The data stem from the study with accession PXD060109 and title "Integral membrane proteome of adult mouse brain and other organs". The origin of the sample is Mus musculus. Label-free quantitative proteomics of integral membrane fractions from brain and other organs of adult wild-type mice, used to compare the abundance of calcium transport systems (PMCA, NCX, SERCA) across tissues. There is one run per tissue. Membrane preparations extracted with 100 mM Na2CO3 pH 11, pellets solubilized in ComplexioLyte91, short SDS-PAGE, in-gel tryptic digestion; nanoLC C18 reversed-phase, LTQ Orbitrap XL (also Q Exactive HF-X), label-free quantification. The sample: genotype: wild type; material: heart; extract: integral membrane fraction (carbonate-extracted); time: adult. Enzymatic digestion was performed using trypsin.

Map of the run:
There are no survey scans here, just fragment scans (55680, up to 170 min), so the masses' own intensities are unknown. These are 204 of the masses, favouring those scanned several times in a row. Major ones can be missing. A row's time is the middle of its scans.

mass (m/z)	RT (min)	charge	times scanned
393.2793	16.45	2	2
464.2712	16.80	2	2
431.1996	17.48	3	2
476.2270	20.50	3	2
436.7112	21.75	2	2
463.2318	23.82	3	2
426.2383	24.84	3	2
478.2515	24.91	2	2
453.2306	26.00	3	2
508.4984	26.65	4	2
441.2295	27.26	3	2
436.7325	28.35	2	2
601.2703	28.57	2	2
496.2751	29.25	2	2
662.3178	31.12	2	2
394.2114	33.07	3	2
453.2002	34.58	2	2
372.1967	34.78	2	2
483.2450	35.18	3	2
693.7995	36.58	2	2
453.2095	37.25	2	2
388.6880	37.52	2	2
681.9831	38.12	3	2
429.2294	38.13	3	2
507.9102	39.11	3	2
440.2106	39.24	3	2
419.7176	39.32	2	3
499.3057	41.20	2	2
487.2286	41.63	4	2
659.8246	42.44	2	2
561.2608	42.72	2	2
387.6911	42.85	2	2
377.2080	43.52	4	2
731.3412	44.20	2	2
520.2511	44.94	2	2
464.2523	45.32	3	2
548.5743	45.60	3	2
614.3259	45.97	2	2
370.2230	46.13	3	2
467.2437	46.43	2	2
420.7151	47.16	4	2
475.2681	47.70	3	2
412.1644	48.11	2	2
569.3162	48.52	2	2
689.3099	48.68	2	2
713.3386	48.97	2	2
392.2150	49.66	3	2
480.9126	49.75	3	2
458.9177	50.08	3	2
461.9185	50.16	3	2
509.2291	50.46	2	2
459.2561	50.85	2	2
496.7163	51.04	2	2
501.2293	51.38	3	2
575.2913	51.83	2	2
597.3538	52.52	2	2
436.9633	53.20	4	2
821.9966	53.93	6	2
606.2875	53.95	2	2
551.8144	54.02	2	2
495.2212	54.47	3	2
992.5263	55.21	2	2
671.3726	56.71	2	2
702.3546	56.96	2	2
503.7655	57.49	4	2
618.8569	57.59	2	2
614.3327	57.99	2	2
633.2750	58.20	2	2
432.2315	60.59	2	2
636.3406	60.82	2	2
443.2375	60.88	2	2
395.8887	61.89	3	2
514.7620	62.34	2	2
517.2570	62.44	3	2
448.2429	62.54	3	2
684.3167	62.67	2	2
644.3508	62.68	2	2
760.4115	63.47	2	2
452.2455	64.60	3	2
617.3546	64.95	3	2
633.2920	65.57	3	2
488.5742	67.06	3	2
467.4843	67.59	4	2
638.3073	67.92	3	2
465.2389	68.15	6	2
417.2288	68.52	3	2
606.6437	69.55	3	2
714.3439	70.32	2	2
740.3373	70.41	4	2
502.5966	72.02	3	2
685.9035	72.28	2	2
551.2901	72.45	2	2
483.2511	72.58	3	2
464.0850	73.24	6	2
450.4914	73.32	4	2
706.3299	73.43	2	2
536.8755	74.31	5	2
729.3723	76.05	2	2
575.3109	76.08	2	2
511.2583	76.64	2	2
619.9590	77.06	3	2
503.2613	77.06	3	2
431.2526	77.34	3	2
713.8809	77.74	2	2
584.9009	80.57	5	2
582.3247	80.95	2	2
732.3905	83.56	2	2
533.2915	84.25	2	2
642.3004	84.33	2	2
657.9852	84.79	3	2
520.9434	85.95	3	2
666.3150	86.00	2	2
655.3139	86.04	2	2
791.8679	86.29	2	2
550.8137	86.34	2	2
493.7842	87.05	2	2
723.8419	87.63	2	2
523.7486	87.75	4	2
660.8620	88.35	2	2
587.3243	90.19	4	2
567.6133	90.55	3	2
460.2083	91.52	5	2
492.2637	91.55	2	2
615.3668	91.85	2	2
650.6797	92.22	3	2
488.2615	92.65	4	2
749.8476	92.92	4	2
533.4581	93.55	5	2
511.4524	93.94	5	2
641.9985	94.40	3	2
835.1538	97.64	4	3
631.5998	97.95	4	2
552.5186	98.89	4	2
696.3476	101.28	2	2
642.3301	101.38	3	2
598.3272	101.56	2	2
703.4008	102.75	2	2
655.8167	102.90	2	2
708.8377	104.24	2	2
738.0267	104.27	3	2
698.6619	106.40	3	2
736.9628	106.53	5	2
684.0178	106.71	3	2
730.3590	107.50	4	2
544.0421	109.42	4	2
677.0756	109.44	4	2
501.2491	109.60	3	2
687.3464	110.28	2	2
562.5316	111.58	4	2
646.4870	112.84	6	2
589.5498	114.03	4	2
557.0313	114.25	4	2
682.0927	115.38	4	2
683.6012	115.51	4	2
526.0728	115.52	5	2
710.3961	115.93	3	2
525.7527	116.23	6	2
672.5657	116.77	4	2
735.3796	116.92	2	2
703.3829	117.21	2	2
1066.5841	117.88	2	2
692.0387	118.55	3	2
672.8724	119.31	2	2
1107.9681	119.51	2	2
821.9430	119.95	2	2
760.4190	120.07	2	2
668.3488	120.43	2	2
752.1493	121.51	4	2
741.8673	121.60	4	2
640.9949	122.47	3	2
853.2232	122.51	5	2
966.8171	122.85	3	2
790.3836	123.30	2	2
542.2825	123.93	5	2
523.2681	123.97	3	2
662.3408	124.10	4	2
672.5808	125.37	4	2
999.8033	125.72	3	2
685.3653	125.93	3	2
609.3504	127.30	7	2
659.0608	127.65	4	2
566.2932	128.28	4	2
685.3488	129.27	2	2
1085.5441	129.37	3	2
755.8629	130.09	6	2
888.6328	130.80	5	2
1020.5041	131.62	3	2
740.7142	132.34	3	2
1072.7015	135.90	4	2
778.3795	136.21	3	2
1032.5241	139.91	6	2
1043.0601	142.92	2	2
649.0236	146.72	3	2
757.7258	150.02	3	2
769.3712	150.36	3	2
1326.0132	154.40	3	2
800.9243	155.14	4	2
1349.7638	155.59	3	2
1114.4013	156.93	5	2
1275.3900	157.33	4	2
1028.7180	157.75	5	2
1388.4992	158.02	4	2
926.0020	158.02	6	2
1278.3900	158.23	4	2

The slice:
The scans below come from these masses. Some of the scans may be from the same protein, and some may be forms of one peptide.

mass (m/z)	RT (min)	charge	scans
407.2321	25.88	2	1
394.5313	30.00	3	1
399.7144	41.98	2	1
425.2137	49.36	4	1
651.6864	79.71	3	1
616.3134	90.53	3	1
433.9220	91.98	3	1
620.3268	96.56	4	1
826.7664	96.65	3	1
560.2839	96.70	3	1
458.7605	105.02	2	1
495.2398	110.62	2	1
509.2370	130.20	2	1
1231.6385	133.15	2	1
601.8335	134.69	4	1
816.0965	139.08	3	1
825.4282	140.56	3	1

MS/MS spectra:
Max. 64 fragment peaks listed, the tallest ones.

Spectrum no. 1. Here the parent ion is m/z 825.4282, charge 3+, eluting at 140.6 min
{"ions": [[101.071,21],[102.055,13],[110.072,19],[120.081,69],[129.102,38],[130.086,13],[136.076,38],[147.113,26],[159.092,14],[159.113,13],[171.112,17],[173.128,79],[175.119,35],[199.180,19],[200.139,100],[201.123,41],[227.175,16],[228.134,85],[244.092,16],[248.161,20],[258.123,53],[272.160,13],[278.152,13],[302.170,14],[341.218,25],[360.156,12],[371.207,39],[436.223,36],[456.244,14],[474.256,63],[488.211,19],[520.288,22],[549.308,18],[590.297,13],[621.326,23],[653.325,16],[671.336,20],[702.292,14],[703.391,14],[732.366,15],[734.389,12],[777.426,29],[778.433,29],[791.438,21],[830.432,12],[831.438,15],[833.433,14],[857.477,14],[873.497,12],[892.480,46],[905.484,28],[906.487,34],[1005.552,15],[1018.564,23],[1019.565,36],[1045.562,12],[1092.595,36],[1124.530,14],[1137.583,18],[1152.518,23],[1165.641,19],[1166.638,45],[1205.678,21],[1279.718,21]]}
Interpretation: LGPSQSTPTGES(fo)VISITELISAMK
Reliability: 0.25
Other possibilities: LGPSQSTPT(fo)GESVISITELISAMK (confidence 0.15)
Positional isomers that this scan does not fully resolve.
Source protein: Mitochondrial proton/calcium exchanger protein (Letm1, Q9Z2I0), if the peptide is right
Fragment annotation, assuming the first: y(1)+ 147.113, y(2)+ 278.152, y(4)+ 436.223, y(5)+ 549.308, y(7)+ 791.438, y(8)+ 892.480, y(10)+ 1092.595, y(11)+ 1205.678, b(2)+ 171.112, b(7)+ 671.336, y(1)-H2O+ 129.102, y(1)-NH3+ 130.086, b(7)-H2O+ 653.325, b(12)-H2O+ 1152.518, imm. Q 101.071, imm. E 102.055

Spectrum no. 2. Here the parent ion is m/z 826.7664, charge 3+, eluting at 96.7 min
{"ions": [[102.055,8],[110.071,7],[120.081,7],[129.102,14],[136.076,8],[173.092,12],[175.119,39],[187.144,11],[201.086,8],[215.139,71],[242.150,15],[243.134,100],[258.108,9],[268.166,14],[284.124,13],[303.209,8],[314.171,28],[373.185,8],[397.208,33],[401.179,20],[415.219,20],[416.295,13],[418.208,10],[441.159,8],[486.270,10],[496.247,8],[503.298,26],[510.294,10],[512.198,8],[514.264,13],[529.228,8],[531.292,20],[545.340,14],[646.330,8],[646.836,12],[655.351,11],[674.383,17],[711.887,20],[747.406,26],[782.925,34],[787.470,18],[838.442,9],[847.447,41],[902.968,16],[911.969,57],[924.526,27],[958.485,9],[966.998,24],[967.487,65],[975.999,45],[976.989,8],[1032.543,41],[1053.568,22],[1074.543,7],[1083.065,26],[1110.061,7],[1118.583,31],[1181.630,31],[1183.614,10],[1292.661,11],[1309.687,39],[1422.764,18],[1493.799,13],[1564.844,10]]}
Interpretation: LEATLQEEAAIQQEHLEELKR
Reliability: 0.99
Other possibilities: none in contention
Source protein: Mitochondrial proton/calcium exchanger protein (Letm1, Q9Z2I0)
Fragment annotation: y(1)+ 175.119, y(3)+ 416.295, y(4)+ 545.340, y(5)+ 674.383, y(6)+ 787.470, y(7)+ 924.526, y(8)+ 1053.568, y(9)+ 1181.630, y(10)+ 1309.687, y(10)++ 655.351, y(11)+ 1422.764, y(11)++ 711.887, y(12)+ 1493.799, y(12)++ 747.406, y(13)+ 1564.844, y(13)++ 782.925, y(14)++ 847.447, y(15)++ 911.969, y(16)++ 975.999, y(17)++ 1032.543, y(18)++ 1083.065, y(19)++ 1118.583, b(2)+ 243.134, b(3)+ 314.171, b(4)+ 415.219, b(17)++ 967.487, y(10)-NH3+ 1292.661, y(10)-NH3++ 646.836, y(14)-H2O++ 838.442, y(16)-H2O++ 966.998, y(18)-NH3++ 1074.543, y(19)-NH3++ 1110.061, b(4)-H2O+ 397.208, b(5)-H2O+ 510.294, a(2)+ 215.139, int AT 173.092, int EA 201.086, int LQ 242.150, int QE 258.108, imm. E 102.055, imm. H 110.071

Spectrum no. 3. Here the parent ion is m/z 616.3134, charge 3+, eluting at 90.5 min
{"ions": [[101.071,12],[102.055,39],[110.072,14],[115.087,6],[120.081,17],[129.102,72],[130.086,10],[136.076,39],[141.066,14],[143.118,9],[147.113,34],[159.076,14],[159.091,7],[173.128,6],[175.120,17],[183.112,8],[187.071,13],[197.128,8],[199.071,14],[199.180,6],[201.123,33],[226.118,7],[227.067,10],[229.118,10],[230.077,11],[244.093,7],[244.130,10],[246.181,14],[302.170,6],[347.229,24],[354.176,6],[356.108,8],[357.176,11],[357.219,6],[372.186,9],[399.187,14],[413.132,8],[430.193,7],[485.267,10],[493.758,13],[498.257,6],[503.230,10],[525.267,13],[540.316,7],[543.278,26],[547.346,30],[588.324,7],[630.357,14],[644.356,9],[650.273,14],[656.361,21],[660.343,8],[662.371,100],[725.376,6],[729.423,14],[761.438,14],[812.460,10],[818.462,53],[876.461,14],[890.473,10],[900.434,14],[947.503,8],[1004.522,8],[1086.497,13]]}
Interpretation: ADDKLIS(fo)EEGVDSLTVK
Reliability: 0.80
Other possibilities: none in contention
Source protein: Mitochondrial proton/calcium exchanger protein (Letm1, Q9Z2I0), if the peptide is right
Fragment annotation: y(1)+ 147.113, y(2)+ 246.181, y(3)+ 347.229, y(5)+ 547.346, y(6)+ 662.371, y(7)+ 761.438, y(8)+ 818.462, y(9)+ 947.503, b(2)+ 187.071, b(4)+ 430.193, b(5)+ 543.278, b(6)+ 656.361, b(8)+ 900.434, b(10)+ 1086.497, y(1)-H2O+ 129.102, y(1)-NH3+ 130.086, y(6)-H2O+ 644.356, b(5)-H2O+ 525.267, a(2)+ 159.076, int SL-CO 173.128, int SL-H2O 183.112, int SL 201.123, int IS(fo) 229.118, int DK 244.130, int SLT 302.170, imm. E 102.055

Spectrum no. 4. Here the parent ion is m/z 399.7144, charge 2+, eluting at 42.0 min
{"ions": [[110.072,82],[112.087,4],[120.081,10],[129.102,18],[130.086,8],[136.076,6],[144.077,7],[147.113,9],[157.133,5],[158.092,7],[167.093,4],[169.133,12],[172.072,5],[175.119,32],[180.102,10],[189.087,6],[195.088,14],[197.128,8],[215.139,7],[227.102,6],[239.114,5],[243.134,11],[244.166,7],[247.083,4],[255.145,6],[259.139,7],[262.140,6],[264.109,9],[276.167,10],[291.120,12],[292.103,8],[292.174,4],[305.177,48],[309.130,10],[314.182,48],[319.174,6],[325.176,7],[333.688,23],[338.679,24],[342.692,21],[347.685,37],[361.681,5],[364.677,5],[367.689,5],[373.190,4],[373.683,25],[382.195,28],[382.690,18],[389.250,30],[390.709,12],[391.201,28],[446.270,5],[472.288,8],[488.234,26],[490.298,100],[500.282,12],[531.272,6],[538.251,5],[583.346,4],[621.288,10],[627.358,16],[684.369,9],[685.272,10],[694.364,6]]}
Interpretation: NGHTLTR
Reliability: 0.99
Other possibilities: none in contention
Source protein: Mitochondrial proton/calcium exchanger protein (Letm1, Q9Z2I0)
Fragment annotation: y(1)+ 175.119, y(2)+ 276.167, y(3)+ 389.250, y(4)+ 490.298, y(5)+ 627.358, y(5)++ 314.182, y(6)++ 342.692, b(2)+ 172.072, b(3)+ 309.130, y(1)-NH3+ 158.092, y(2)-NH3+ 259.139, y(4)-H2O+ 472.288, y(5)-H2O++ 305.177, y(6)-H2O++ 333.688, b(3)-H2O+ 291.120, b(3)-NH3+ 292.103, a(2)+ 144.077, parent-H2O++ 390.709, parent-NH3++ 391.201, int GH-CO 167.093, int GH 195.088, int TL-H2O 197.128, int TL 215.139, int HT 239.114, imm. H 110.072, imm. R-NH3 112.087

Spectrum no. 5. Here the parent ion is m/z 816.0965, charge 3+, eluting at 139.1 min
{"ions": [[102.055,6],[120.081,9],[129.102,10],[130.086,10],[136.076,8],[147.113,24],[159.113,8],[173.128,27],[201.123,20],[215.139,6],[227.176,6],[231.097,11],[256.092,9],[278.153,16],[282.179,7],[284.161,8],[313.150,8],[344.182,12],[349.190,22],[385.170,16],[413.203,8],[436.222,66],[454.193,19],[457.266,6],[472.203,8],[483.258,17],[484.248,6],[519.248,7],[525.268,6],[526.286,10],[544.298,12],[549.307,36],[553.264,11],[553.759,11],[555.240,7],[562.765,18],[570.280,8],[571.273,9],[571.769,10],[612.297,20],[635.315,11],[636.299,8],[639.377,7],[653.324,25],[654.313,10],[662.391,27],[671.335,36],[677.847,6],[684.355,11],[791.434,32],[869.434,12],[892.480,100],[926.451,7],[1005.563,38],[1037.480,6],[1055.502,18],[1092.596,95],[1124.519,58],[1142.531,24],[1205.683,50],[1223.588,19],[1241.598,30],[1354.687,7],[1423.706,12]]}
Interpretation: LGPSQSTPTGESVISITELISAMK
Reliability: 0.99
Other possibilities: none in contention
Source protein: Mitochondrial proton/calcium exchanger protein (Letm1, Q9Z2I0)
Fragment annotation: y(1)+ 147.113, y(2)+ 278.153, y(3)+ 349.190, y(4)+ 436.222, y(5)+ 549.307, y(6)+ 662.391, y(7)+ 791.434, y(8)+ 892.480, y(9)+ 1005.563, y(10)+ 1092.596, y(11)+ 1205.683, b(5)+ 483.258, b(7)+ 671.335, b(9)+ 869.434, b(10)+ 926.451, b(11)+ 1055.502, b(12)+ 1142.531, b(13)+ 1241.598, b(14)+ 1354.687, y(1)-H2O+ 129.102, y(1)-NH3+ 130.086, b(6)-NH3+ 553.264, b(7)-H2O+ 653.324, b(7)-NH3+ 654.313, b(11)-H2O+ 1037.480, b(12)-H2O+ 1124.519, b(13)-H2O+ 1223.588, b(15)-H2O+ 1423.706, int IS-CO 173.128, int IS 201.123, int IT 215.139, int LI 227.176, int TE 231.097, int PSQ 313.150, int ITE 344.182, int PTGE 385.170, int ITEL 457.266, int PTGES 472.203, int PTGESV 571.273, imm. E 102.055

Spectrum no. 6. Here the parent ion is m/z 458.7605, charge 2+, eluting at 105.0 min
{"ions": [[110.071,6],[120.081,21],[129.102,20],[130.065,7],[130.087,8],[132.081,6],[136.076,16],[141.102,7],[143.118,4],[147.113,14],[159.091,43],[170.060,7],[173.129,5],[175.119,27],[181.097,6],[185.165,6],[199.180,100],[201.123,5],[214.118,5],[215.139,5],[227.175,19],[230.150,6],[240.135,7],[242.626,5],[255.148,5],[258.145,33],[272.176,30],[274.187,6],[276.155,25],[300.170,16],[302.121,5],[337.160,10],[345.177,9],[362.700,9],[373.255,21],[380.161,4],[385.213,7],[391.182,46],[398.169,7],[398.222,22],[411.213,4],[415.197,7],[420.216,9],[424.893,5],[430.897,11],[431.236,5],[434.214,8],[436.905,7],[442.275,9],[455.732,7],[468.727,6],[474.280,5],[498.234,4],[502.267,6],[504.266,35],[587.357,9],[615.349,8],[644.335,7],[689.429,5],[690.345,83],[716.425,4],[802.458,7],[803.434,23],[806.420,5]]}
Interpretation: LLWIDT(fo)K
Reliability: 0.90
Other possibilities: none in contention
Source protein: Mitochondrial proton/calcium exchanger protein (Letm1, Q9Z2I0) (or a close relative)
Fragment annotation: y(1)+ 147.113, y(2)+ 276.155, y(3)+ 391.182, y(4)+ 504.266, y(5)+ 690.345, y(6)+ 803.434, b(2)+ 227.175, y(1)-H2O+ 129.102, y(1)-NH3+ 130.087, y(2)-H2O+ 258.145, y(5)-NH3++ 337.160, a(2)+ 199.180, int LW-CO 272.176, int LW 300.170, int WID 415.197, imm. W 159.091

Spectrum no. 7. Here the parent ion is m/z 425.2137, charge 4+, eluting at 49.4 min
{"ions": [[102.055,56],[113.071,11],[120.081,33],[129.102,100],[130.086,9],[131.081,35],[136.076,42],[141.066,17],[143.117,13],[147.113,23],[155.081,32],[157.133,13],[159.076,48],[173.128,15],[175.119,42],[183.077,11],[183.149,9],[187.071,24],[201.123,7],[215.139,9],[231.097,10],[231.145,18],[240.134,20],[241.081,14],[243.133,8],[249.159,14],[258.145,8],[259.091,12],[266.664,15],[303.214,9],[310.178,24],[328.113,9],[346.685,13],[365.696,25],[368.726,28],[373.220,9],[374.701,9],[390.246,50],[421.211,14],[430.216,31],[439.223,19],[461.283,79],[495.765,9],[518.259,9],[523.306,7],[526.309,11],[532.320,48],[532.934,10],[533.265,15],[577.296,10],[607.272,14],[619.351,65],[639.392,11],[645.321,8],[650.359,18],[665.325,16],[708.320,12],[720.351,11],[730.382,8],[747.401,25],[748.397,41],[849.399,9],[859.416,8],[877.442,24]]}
Interpretation: TGEEKYIEESAASKR
Reliability: 0.99
Other possibilities: none in contention
Source protein: Mitochondrial proton/calcium exchanger protein (Letm1, Q9Z2I0)
Fragment annotation: y(1)+ 175.119, y(2)+ 303.214, y(3)+ 390.246, y(4)+ 461.283, y(4)++ 231.145, y(5)+ 532.320, y(5)++ 266.664, y(6)+ 619.351, y(6)++ 310.178, y(7)+ 748.397, y(7)++ 374.701, y(8)+ 877.442, y(8)++ 439.223, y(9)++ 495.765, y(10)++ 577.296, y(14)+++ 532.934, b(2)+ 159.076, b(6)+ 708.320, y(3)-NH3+ 373.220, y(7)-H2O+ 730.382, y(7)-H2O++ 365.696, y(8)-H2O++ 430.216, b(2)-H2O+ 141.066, a(2)+ 131.081, int GE 187.071, int IE-CO 215.139, int EE-CO 231.097, int EK-H2O 240.134, int EE-H2O 241.081, int IE 243.133, int EK 258.145, int EE 259.091, int EKY 421.211, imm. E 102.055, imm. Y 136.076, y(14)+++ M+1 533.265

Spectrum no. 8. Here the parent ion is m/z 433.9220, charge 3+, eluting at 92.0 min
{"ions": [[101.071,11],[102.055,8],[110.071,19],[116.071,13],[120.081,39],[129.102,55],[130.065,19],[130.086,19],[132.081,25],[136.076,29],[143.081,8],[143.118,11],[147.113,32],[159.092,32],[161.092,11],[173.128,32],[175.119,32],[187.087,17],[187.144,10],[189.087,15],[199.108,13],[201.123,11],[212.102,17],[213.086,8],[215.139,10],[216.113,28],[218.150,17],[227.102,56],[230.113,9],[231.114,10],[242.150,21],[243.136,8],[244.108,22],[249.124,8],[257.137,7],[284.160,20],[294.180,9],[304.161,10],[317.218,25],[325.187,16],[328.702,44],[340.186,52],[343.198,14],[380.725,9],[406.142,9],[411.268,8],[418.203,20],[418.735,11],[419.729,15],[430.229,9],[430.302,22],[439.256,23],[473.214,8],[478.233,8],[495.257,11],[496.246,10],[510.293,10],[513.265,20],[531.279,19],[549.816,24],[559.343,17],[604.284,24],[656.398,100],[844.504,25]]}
Interpretation: STLQTLPEIVAK
Reliability: 0.99
Other possibilities: none in contention
Source protein: Mitochondrial proton/calcium exchanger protein (Letm1, Q9Z2I0)
Fragment annotation: y(1)+ 147.113, y(2)+ 218.150, y(3)+ 317.218, y(4)+ 430.302, y(5)+ 559.343, y(6)+ 656.398, y(6)++ 328.702, b(2)+ 189.087, b(4)+ 430.229, b(5)+ 531.279, y(1)-H2O+ 129.102, y(1)-NH3+ 130.086, y(2)-NH3+ 201.123, b(3)-H2O+ 284.160, b(5)-H2O+ 513.265, a(2)+ 161.092, int TLQ-H2O 325.187, int LPE 340.186, int TLQ 343.198, int PEIV 439.256, int PEIVA 510.293, imm. Q 101.071, imm. E 102.055

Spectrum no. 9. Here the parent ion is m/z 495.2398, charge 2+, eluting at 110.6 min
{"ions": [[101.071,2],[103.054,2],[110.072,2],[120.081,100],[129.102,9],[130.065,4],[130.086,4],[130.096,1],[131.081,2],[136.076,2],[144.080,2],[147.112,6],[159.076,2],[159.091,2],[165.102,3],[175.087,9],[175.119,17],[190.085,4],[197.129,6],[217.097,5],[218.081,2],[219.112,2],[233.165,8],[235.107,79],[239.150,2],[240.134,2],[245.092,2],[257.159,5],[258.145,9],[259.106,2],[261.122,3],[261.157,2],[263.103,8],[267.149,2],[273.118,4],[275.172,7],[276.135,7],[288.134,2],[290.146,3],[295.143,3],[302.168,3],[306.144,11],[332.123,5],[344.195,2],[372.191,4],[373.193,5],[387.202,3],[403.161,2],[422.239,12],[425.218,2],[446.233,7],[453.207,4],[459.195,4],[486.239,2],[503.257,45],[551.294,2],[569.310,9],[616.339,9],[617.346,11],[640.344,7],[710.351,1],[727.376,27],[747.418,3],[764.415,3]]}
Interpretation: DFSAFFQK
Reliability: 0.99
Other possibilities: none in contention
Source protein: Mitochondrial proton/calcium exchanger protein (Letm1, Q9Z2I0)
Fragment annotation: y(1)+ 147.112, y(2)+ 275.172, y(3)+ 422.239, y(4)+ 569.310, y(5)+ 640.344, y(6)+ 727.376, b(2)+ 263.103, y(1)-H2O+ 129.102, y(1)-NH3+ 130.086, y(2)-H2O+ 257.159, y(2)-NH3+ 258.145, y(4)-H2O+ 551.294, y(6)-NH3+ 710.351, b(2)-H2O+ 245.092, b(3)-H2O+ 332.123, b(4)-H2O+ 403.161, a(2)+ 235.107, parent-H2O++ 486.239, int SA-CO 131.081, int SA 159.076, int AF 219.112, int FF-CO 267.149, int FQ 276.135, int FSA-H2O 288.134, int FF 295.143, int FSA 306.144, imm. Q 101.071, imm. F 120.081

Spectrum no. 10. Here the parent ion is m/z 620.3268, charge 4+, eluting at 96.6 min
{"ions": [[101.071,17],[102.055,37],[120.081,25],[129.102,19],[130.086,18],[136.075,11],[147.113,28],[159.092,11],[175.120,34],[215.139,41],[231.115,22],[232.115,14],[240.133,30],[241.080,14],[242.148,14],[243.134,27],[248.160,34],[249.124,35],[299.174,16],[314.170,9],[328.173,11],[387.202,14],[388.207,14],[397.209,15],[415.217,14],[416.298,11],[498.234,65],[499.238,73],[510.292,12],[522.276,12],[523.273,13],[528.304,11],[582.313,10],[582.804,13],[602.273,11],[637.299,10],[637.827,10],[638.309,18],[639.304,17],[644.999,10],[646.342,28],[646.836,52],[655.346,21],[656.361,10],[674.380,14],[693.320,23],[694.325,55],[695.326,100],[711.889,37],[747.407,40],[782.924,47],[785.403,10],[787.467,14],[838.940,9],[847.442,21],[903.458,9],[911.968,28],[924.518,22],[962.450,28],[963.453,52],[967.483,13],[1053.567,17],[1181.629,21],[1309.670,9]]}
Same neutral mass as scan 2, at another charge and at about the same time. Shared peaks include scan 2's y(9)+, y(10)+, y(10)++, y(11)++, y(12)++, y(13)++, y(14)++ and y(15)++.
Interpretation: LEATLQEEAAIQQEHLEELKR
Reliability: 0.99
Other possibilities: none in contention
Source protein: Mitochondrial proton/calcium exchanger protein (Letm1, Q9Z2I0)
Fragment annotation: y(1)+ 175.120, y(3)+ 416.298, y(5)+ 674.380, y(6)+ 787.467, y(7)+ 924.518, y(8)+ 1053.567, y(9)+ 1181.629, y(10)+ 1309.670, y(10)++ 655.346, y(11)++ 711.889, y(12)++ 747.407, y(13)++ 782.924, y(14)++ 847.442, y(15)++ 911.968, b(2)+ 243.134, b(3)+ 314.170, b(4)+ 415.217, b(5)+ 528.304, b(6)+ 656.361, b(7)+ 785.403, b(17)++ 967.483, y(9)-H2O++ 582.313, y(9)-NH3++ 582.804, y(10)-H2O++ 646.342, y(10)-NH3++ 646.836, y(14)-NH3++ 838.940, y(15)-NH3++ 903.458, b(4)-H2O+ 397.209, b(5)-H2O+ 510.292, a(2)+ 215.139, int LQ 242.148, imm. Q 101.071, imm. E 102.055

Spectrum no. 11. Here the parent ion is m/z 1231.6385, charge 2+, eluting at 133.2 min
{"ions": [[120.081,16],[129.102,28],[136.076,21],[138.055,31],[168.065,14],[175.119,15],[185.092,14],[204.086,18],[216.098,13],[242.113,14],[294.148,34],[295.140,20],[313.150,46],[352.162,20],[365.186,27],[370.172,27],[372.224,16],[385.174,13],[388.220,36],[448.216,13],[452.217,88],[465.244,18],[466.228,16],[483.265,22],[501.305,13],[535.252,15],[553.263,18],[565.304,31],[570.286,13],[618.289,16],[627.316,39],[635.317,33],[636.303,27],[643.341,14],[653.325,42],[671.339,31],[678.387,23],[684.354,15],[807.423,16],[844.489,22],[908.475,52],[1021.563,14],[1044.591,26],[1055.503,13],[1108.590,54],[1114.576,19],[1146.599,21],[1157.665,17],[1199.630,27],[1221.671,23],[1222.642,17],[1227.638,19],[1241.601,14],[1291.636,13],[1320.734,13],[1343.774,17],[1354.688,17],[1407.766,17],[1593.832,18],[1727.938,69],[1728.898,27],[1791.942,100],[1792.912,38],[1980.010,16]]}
Against scan 5, the neutral mass is about 15.99 Da heavier. Shared peaks include scan 5's b(5)+, b(7)+, b(11)+, b(13)+ and b(14)+. Moved by the same mass: scan 5's y(2)+ to 294.148, y(3)+ to 365.186, y(4)+ to 452.217, y(5)+ to 565.304, y(6)+ to 678.387.
Interpretation: LGPSQSTPTGESVISITELISAM(ox)K
Reliability: 0.99
Other possibilities: none in contention
Source protein: Mitochondrial proton/calcium exchanger protein (Letm1, Q9Z2I0)
Fragment annotation: y(2)+ 294.148, y(3)+ 365.186, y(4)+ 452.217, y(5)+ 565.304, y(6)+ 678.387, y(7)+ 807.423, y(8)+ 908.475, y(9)+ 1021.563, y(10)+ 1108.590, y(11)+ 1221.671, y(12)+ 1320.734, y(13)+ 1407.766, y(15)+ 1593.832, y(17)+ 1791.942, y(19)+ 1980.010, y(22)++ 1146.599, b(5)+ 483.265, b(6)+ 570.286, b(7)+ 671.339, b(11)+ 1055.503, b(13)+ 1241.601, b(14)+ 1354.688, y(1)-H2O+ 129.102, y(4)-CH4SO+ 388.220, y(5)-CH4SO+ 501.305, y(10)-CH4SO+ 1044.591, y(13)-CH4SO+ 1343.774, y(17)-CH4SO+ 1727.938, b(5)-H2O+ 465.244, b(5)-NH3+ 466.228, b(6)-NH3+ 553.263, b(7)-H2O+ 653.325, a(7)+ 643.341, parent-H2O++ 1222.642, int PS 185.092, int SQ 216.098, int GPS 242.113, int PSQ-H2O 295.140, int PSQ 313.150, int GPSQ 370.172, int PTGE 385.174

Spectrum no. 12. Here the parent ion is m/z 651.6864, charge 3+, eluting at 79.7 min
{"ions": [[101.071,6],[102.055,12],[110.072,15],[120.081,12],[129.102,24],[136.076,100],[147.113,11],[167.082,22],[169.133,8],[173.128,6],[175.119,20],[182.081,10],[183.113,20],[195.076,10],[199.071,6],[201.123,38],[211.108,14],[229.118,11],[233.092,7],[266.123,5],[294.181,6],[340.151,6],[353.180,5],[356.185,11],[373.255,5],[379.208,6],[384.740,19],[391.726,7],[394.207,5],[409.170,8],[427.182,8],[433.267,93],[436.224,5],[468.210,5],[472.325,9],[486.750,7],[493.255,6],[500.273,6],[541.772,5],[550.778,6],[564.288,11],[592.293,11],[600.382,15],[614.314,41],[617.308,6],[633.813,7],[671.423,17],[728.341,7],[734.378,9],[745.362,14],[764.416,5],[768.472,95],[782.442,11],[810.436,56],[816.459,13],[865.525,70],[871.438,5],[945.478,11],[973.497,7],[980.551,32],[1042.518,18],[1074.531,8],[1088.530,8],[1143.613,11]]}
Interpretation: KLEEGGPVYS(fo)PPAQVVVR
Reliability: 0.90
Other possibilities: none in contention
Source protein: Mitochondrial proton/calcium exchanger protein (Letm1, Q9Z2I0)
Fragment annotation: y(1)+ 175.119, y(3)+ 373.255, y(4)+ 472.325, y(5)+ 600.382, y(6)+ 671.423, y(7)+ 768.472, y(7)++ 384.740, y(8)+ 865.525, y(8)++ 433.267, y(9)+ 980.551, y(10)+ 1143.613, b(4)+ 500.273, b(6)+ 614.314, b(7)++ 356.185, b(8)+ 810.436, b(9)+ 973.497, b(10)+ 1088.530, a(8)+ 782.442, int PPAQ 394.207, imm. Q 101.071, imm. E 102.055, imm. Y 136.076

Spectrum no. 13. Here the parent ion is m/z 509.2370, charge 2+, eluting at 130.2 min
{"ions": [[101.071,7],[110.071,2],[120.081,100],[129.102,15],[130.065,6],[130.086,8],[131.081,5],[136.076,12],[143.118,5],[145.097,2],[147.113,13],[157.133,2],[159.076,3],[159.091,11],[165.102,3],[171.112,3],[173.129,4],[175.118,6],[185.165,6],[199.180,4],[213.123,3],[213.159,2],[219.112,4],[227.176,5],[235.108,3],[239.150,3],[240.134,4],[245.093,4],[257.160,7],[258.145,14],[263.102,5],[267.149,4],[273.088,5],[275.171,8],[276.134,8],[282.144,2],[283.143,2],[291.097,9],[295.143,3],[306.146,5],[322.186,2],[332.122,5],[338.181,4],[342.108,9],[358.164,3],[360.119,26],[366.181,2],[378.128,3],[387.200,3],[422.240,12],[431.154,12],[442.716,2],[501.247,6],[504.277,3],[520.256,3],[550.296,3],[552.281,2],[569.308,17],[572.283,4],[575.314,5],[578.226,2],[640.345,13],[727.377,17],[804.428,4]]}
Relative to scan 9, this peptide measures about 27.99 Da heavier. The peaks in common include scan 9's y(1)+, y(2)+, y(3)+, y(4)+, y(5)+ and y(6)+. Shifted by that mass: that scan's b(2)+ to 291.097.
Interpretation: (fo)-DFSAFFQK
Reliability: 0.85
Other possibilities: none in contention
Source protein: Mitochondrial proton/calcium exchanger protein (Letm1, Q9Z2I0)
Fragment annotation: y(1)+ 147.113, y(2)+ 275.171, y(3)+ 422.240, y(4)+ 569.308, y(5)+ 640.345, y(6)+ 727.377, b(2)+ 291.097, b(3)+ 378.128, y(1)-H2O+ 129.102, y(1)-NH3+ 130.086, y(2)-H2O+ 257.160, y(2)-NH3+ 258.145, y(4)-NH3+ 552.281, b(2)-H2O+ 273.088, b(3)-H2O+ 360.119, b(4)-H2O+ 431.154, b(5)-H2O+ 578.226, a(2)+ 263.102, int SA-CO 131.081, int SA 159.076, int AF 219.112, int FS 235.108, int FF-CO 267.149, int FQ 276.134, int FF 295.143, int FSA 306.146, int AFF 366.181, imm. Q 101.071, imm. F 120.081

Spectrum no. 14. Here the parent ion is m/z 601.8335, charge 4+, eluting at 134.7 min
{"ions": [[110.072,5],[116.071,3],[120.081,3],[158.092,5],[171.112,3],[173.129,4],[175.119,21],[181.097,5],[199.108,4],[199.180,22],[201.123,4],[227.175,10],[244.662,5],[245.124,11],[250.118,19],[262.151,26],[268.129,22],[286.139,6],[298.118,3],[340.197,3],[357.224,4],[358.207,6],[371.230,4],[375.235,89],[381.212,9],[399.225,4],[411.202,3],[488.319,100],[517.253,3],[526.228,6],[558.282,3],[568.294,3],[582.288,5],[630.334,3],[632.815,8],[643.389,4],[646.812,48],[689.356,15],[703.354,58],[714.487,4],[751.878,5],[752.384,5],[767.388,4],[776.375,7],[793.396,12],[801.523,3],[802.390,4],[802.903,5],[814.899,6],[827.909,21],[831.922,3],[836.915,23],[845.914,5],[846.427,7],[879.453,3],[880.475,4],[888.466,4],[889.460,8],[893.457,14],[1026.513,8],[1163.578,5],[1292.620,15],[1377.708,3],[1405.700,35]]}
Interpretation: (pyro)-QWLDLHLHHEIPTSLLILSR
Reliability: 0.99
Other possibilities: none in contention
Source protein: Mitochondrial proton/calcium exchanger protein (Letm1, Q9Z2I0)
Fragment annotation: y(1)+ 175.119, y(2)+ 262.151, y(3)+ 375.235, y(4)+ 488.319, y(4)++ 244.662, y(6)+ 714.487, y(7)+ 801.523, b(2)+ 298.118, b(3)+ 411.202, b(4)+ 526.228, b(6)+ 776.375, b(7)+ 889.460, b(8)+ 1026.513, b(9)+ 1163.578, b(9)++ 582.288, b(10)+ 1292.620, b(10)++ 646.812, b(11)+ 1405.700, b(11)++ 703.354, b(12)++ 751.878, b(14)++ 845.914, y(1)-NH3+ 158.092, y(2)-NH3+ 245.124, y(3)-H2O+ 357.224, y(3)-NH3+ 358.207, b(13)-H2O++ 793.396, b(14)-H2O++ 836.915, b(15)-H2O++ 893.457, a(11)+ 1377.708, int PT-CO 171.112, int SL-CO 173.129, int PT-H2O 181.097, int PT 199.108, int LL-CO 199.180, int SL 201.123, int LL 227.175, int PTS-H2O 268.129, int PTS 286.139, int IPTS 399.225, int LHHE 517.253, imm. H 110.072, b(12)++ M+1 752.384

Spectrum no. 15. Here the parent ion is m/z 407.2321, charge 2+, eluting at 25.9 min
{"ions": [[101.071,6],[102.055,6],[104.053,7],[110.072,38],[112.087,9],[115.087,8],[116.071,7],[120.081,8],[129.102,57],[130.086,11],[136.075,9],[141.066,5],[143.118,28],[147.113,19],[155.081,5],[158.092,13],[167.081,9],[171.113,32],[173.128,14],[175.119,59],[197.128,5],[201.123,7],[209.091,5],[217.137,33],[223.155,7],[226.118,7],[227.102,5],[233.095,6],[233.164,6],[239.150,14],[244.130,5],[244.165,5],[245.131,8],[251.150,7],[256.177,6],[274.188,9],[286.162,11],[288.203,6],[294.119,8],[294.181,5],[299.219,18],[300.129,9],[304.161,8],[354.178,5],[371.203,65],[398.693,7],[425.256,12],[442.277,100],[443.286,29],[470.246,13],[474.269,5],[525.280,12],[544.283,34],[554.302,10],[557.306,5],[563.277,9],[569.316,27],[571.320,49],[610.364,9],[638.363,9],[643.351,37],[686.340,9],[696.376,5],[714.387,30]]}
Interpretation: VASNPGLR
Reliability: 0.80
Other possibilities: none in contention
Source protein: Cyclic GMP-AMP phosphodiesterase SMPDL3A (Smpdl3a, P70158), if the peptide is right
Fragment annotation: y(1)+ 175.119, y(2)+ 288.203, y(4)+ 442.277, y(6)+ 643.351, y(7)+ 714.387, b(2)+ 171.113, y(1)-NH3+ 158.092, y(7)-H2O+ 696.376, b(4)-H2O+ 354.178, a(2)+ 143.118, imm. R-NH3 112.087

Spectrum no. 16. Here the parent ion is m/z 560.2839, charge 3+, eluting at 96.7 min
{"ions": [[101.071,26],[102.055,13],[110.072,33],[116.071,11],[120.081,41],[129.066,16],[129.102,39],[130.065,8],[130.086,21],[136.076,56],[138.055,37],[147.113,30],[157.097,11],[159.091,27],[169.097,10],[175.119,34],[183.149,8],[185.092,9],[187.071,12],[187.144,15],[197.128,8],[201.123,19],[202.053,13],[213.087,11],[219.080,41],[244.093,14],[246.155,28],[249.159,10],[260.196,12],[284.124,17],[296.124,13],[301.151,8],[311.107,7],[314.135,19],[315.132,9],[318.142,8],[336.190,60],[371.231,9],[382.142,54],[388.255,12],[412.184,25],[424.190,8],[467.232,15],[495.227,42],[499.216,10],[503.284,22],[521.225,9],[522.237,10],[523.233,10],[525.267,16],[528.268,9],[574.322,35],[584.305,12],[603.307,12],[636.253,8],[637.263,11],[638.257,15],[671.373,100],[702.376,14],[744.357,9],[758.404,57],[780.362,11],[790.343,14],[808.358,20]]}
Interpretation: AM(ox)YLPDTLSPADQLK
Reliability: 0.99
Other possibilities: none in contention
Source protein: Mitochondrial proton/calcium exchanger protein (Letm1, Q9Z2I0)
Fragment annotation: y(1)+ 147.113, y(2)+ 260.196, y(3)+ 388.255, y(4)+ 503.284, y(5)+ 574.322, y(6)+ 671.373, y(6)++ 336.190, y(7)+ 758.404, b(2)+ 219.080, b(3)+ 382.142, b(4)+ 495.227, b(7)+ 808.358, y(1)-H2O+ 129.102, y(1)-NH3+ 130.086, y(3)-NH3+ 371.231, b(3)-CH4SO+ 318.142, b(7)-CH4SO+ 744.357, b(7)-H2O+ 790.343, a(4)+ 467.232, a(7)+ 780.362, int SP-CO 157.097, int PA 169.097, int SP 185.092, int AD 187.071, int LS 201.123, int PD 213.087, int DQ 244.093, int PAD 284.124, int PDT-H2O 296.124, int M(ox)Y 311.107, int PDT 314.135, int ADQ 315.132, int PADQ 412.184, int M(ox)YL 424.190, int PADQL 525.267, imm. Q 101.071, imm. Y 136.076

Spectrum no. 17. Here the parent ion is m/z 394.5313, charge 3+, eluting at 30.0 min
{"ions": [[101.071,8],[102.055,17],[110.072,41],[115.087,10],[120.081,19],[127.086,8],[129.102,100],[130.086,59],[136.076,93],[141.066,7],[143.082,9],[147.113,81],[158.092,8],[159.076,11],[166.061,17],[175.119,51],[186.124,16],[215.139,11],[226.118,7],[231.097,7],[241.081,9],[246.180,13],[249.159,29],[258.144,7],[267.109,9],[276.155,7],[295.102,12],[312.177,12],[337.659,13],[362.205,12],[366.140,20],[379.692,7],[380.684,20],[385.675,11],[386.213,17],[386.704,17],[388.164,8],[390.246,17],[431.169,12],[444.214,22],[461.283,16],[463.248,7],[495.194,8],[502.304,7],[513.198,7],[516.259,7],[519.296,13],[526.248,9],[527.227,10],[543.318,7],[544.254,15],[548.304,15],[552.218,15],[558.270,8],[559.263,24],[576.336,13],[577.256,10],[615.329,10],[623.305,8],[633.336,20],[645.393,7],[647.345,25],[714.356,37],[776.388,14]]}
Against scan 7, this peptide measures about 516.25 Da lighter. The peaks in common include that scan's y(1)+, y(3)+ and y(4)+.
Interpretation: YIEES(fo)AASKR
Reliability: 0.85
Other possibilities: none in contention
Source protein: Mitochondrial proton/calcium exchanger protein (Letm1, Q9Z2I0)
Fragment annotation: y(1)+ 175.119, y(3)+ 390.246, y(4)+ 461.283, y(6)+ 647.345, y(7)+ 776.388, y(1)-NH3+ 158.092, y(7)-H2O++ 379.692, y(8)-H2O++ 444.214, a(2)+ 249.159, imm. E 102.055, imm. Y 136.076

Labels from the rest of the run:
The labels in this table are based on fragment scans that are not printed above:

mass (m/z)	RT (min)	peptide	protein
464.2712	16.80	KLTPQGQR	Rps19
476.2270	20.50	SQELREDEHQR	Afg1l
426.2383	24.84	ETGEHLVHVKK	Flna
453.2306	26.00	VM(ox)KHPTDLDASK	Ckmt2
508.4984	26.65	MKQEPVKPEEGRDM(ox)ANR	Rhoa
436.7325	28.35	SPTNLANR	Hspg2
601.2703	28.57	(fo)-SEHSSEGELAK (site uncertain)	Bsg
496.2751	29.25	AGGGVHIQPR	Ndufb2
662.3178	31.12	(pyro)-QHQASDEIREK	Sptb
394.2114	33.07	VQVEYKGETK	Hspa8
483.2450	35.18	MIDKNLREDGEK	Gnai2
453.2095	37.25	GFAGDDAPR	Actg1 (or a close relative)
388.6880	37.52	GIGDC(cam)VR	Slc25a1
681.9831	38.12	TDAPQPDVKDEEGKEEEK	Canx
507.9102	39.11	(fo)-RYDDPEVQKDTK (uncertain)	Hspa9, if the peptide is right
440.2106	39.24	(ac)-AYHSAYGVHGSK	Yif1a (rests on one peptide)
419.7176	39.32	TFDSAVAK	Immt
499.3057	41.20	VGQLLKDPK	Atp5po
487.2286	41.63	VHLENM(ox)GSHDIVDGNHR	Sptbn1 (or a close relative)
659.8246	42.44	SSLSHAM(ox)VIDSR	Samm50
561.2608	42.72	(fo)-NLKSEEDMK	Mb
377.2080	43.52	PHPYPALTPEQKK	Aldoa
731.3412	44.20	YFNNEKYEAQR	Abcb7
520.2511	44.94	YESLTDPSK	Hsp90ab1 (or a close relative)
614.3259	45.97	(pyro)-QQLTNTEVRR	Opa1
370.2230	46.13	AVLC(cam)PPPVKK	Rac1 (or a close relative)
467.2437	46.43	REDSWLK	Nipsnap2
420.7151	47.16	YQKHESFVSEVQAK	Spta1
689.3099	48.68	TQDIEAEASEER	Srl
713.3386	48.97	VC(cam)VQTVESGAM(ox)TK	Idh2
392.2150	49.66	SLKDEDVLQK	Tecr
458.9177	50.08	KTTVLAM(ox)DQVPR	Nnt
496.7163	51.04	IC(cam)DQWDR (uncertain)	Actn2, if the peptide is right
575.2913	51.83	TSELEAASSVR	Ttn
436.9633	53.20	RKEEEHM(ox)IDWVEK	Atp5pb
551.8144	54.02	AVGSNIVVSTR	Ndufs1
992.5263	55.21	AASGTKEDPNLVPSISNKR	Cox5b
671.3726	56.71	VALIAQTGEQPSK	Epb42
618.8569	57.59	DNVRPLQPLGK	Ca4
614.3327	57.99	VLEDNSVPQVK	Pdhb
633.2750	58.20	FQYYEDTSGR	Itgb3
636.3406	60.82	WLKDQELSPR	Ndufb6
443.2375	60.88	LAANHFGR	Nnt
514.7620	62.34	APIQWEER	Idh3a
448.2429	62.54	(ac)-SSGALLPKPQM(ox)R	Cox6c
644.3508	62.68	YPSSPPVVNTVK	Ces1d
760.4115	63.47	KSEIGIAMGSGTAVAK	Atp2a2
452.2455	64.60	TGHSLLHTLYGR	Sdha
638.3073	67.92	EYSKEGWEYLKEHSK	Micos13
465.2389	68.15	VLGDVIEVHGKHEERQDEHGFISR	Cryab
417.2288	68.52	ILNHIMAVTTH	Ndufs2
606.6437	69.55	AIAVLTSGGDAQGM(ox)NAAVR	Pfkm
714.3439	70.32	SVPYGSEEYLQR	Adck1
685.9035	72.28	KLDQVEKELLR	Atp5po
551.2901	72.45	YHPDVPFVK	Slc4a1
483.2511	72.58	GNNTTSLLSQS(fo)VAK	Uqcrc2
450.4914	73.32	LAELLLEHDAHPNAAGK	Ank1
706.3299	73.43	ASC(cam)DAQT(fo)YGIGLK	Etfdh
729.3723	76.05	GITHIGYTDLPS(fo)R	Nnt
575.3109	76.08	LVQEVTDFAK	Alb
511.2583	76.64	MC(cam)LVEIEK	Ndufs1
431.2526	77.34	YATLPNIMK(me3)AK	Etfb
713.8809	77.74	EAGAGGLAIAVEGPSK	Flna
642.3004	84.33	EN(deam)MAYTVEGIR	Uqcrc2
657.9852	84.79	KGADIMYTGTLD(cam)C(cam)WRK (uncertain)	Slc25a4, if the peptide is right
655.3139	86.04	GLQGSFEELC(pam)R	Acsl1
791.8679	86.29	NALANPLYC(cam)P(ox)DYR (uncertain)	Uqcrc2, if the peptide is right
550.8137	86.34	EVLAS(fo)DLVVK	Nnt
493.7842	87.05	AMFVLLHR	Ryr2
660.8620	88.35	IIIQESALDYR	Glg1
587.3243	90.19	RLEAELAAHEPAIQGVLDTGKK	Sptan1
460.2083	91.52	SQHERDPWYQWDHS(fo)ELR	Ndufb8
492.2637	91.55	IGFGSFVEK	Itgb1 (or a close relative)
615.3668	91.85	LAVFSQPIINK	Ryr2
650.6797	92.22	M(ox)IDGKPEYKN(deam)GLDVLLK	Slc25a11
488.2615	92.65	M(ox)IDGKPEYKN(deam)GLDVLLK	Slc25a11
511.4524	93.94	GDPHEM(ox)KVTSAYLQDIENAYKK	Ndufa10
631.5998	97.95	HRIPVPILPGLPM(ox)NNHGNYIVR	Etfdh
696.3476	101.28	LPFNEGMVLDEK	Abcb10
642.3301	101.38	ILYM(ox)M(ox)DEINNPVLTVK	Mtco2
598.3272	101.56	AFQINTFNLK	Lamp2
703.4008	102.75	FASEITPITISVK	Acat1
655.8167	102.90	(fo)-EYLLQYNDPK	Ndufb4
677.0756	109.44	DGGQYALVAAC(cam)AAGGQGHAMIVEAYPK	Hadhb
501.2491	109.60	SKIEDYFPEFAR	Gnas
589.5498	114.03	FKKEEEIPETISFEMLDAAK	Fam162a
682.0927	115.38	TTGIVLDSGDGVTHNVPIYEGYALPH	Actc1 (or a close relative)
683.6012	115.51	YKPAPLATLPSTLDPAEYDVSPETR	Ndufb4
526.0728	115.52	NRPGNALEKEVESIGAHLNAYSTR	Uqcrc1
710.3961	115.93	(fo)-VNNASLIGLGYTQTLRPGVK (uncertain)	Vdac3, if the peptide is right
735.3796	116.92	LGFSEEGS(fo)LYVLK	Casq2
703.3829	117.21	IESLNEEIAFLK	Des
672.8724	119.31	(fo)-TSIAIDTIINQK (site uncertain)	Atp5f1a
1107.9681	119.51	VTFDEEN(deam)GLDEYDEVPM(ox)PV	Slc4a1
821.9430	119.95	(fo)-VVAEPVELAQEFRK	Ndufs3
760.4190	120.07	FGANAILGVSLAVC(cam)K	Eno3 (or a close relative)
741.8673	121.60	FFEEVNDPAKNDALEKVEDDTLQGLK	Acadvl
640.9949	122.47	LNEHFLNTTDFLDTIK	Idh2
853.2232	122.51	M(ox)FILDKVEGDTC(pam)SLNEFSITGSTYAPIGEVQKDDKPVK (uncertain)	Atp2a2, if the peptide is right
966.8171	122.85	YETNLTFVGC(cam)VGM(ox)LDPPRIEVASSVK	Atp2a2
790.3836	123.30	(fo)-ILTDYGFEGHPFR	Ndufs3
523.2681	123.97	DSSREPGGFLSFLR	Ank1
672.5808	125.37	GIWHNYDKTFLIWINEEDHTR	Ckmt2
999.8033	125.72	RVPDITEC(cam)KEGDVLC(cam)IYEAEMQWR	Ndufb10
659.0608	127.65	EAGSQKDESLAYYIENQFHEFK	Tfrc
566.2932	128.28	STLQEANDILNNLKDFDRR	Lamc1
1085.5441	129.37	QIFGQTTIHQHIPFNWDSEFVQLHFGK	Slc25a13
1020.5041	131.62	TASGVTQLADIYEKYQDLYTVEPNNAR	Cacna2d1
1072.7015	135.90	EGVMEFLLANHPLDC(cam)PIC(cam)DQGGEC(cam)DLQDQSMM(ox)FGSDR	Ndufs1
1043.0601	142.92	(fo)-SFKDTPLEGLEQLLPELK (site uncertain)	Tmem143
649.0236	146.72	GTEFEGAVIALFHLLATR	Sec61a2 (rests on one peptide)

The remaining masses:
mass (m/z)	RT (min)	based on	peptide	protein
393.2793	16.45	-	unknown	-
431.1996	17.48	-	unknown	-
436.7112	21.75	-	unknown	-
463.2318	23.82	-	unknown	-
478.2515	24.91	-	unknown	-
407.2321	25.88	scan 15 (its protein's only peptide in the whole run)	VASNPGLR (uncertain)	Smpdl3a, if the peptide is right (rests on one peptide)
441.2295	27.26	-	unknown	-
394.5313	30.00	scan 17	YIEES(fo)AASKR	Letm1
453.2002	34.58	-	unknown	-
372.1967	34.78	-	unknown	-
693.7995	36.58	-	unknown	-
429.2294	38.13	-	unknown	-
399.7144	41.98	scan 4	NGHTLTR	Letm1
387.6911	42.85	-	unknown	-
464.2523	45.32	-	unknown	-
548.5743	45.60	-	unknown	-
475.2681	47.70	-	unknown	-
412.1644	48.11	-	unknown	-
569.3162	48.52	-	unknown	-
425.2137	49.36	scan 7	TGEEKYIEESAASKR	Letm1
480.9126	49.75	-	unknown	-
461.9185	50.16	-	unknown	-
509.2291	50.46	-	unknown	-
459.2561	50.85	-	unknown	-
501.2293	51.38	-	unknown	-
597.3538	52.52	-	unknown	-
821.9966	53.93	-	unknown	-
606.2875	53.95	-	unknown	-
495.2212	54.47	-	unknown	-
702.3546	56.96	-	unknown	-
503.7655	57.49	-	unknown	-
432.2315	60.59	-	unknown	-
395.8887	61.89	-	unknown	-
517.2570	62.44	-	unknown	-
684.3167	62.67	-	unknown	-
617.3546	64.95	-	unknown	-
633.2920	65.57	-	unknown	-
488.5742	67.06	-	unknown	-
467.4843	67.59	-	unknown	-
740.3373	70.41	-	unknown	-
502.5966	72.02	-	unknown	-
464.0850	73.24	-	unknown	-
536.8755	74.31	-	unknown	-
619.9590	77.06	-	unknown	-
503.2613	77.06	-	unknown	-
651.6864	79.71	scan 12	KLEEGGPVYS(fo)PPAQVVVR	Letm1
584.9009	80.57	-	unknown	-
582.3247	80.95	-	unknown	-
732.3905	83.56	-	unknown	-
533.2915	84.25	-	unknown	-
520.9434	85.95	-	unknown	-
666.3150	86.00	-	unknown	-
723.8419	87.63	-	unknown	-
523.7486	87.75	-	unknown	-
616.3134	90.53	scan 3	ADDKLIS(fo)EEGVDSLTVK (uncertain)	Letm1, if the peptide is right
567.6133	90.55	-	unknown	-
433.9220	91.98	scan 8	STLQTLPEIVAK	Letm1
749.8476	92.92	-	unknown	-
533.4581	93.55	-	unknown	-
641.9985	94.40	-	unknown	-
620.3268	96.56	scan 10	LEATLQEEAAIQQEHLEELKR	Letm1
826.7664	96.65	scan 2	LEATLQEEAAIQQEHLEELKR	Letm1
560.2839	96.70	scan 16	AM(ox)YLPDTLSPADQLK	Letm1
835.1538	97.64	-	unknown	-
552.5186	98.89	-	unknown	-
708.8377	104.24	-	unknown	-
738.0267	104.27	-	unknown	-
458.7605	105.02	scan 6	LLWIDT(fo)K	Letm1 (or a close relative)
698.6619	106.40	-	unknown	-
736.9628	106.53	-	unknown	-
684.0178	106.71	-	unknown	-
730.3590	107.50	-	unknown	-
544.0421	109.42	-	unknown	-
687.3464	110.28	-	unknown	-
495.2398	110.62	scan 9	DFSAFFQK	Letm1
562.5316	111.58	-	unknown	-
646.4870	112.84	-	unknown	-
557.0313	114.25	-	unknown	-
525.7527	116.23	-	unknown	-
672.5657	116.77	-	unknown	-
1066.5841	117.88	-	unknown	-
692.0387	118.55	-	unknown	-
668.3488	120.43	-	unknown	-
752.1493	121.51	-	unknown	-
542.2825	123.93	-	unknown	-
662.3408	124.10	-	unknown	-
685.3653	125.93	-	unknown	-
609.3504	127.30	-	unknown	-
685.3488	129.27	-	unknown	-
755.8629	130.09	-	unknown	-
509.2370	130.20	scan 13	(fo)-DFSAFFQK	Letm1
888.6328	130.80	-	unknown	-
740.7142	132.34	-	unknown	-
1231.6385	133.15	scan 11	LGPSQSTPTGESVISITELISAM(ox)K	Letm1
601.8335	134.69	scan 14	(pyro)-QWLDLHLHHEIPTSLLILSR	Letm1
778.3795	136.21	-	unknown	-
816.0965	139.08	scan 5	LGPSQSTPTGESVISITELISAMK	Letm1
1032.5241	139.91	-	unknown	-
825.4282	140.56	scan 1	LGPSQSTPTGES(fo)VISITELISAMK (only a guess)	Letm1, if the peptide is right
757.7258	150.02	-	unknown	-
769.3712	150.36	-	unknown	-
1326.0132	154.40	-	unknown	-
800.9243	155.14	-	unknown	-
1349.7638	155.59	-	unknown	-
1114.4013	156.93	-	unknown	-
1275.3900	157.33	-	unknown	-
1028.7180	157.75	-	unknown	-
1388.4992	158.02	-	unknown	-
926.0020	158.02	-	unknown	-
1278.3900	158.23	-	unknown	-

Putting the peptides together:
- Scans 2, 4, 5, 6, 7, 8, 9, 10, 11, 12, 13, 14, 16 and 17: 11 peptides of Mitochondrial proton/calcium exchanger protein (Letm1, Q9Z2I0). These scans cover residues 132-149, 169-175, 186-192, 284-291, 399-445, 465-485, 592-606 and 634-657 of its 738 residues. 1 of the peptides could also come from a close relative. Scans 1 and 3 may belong here too.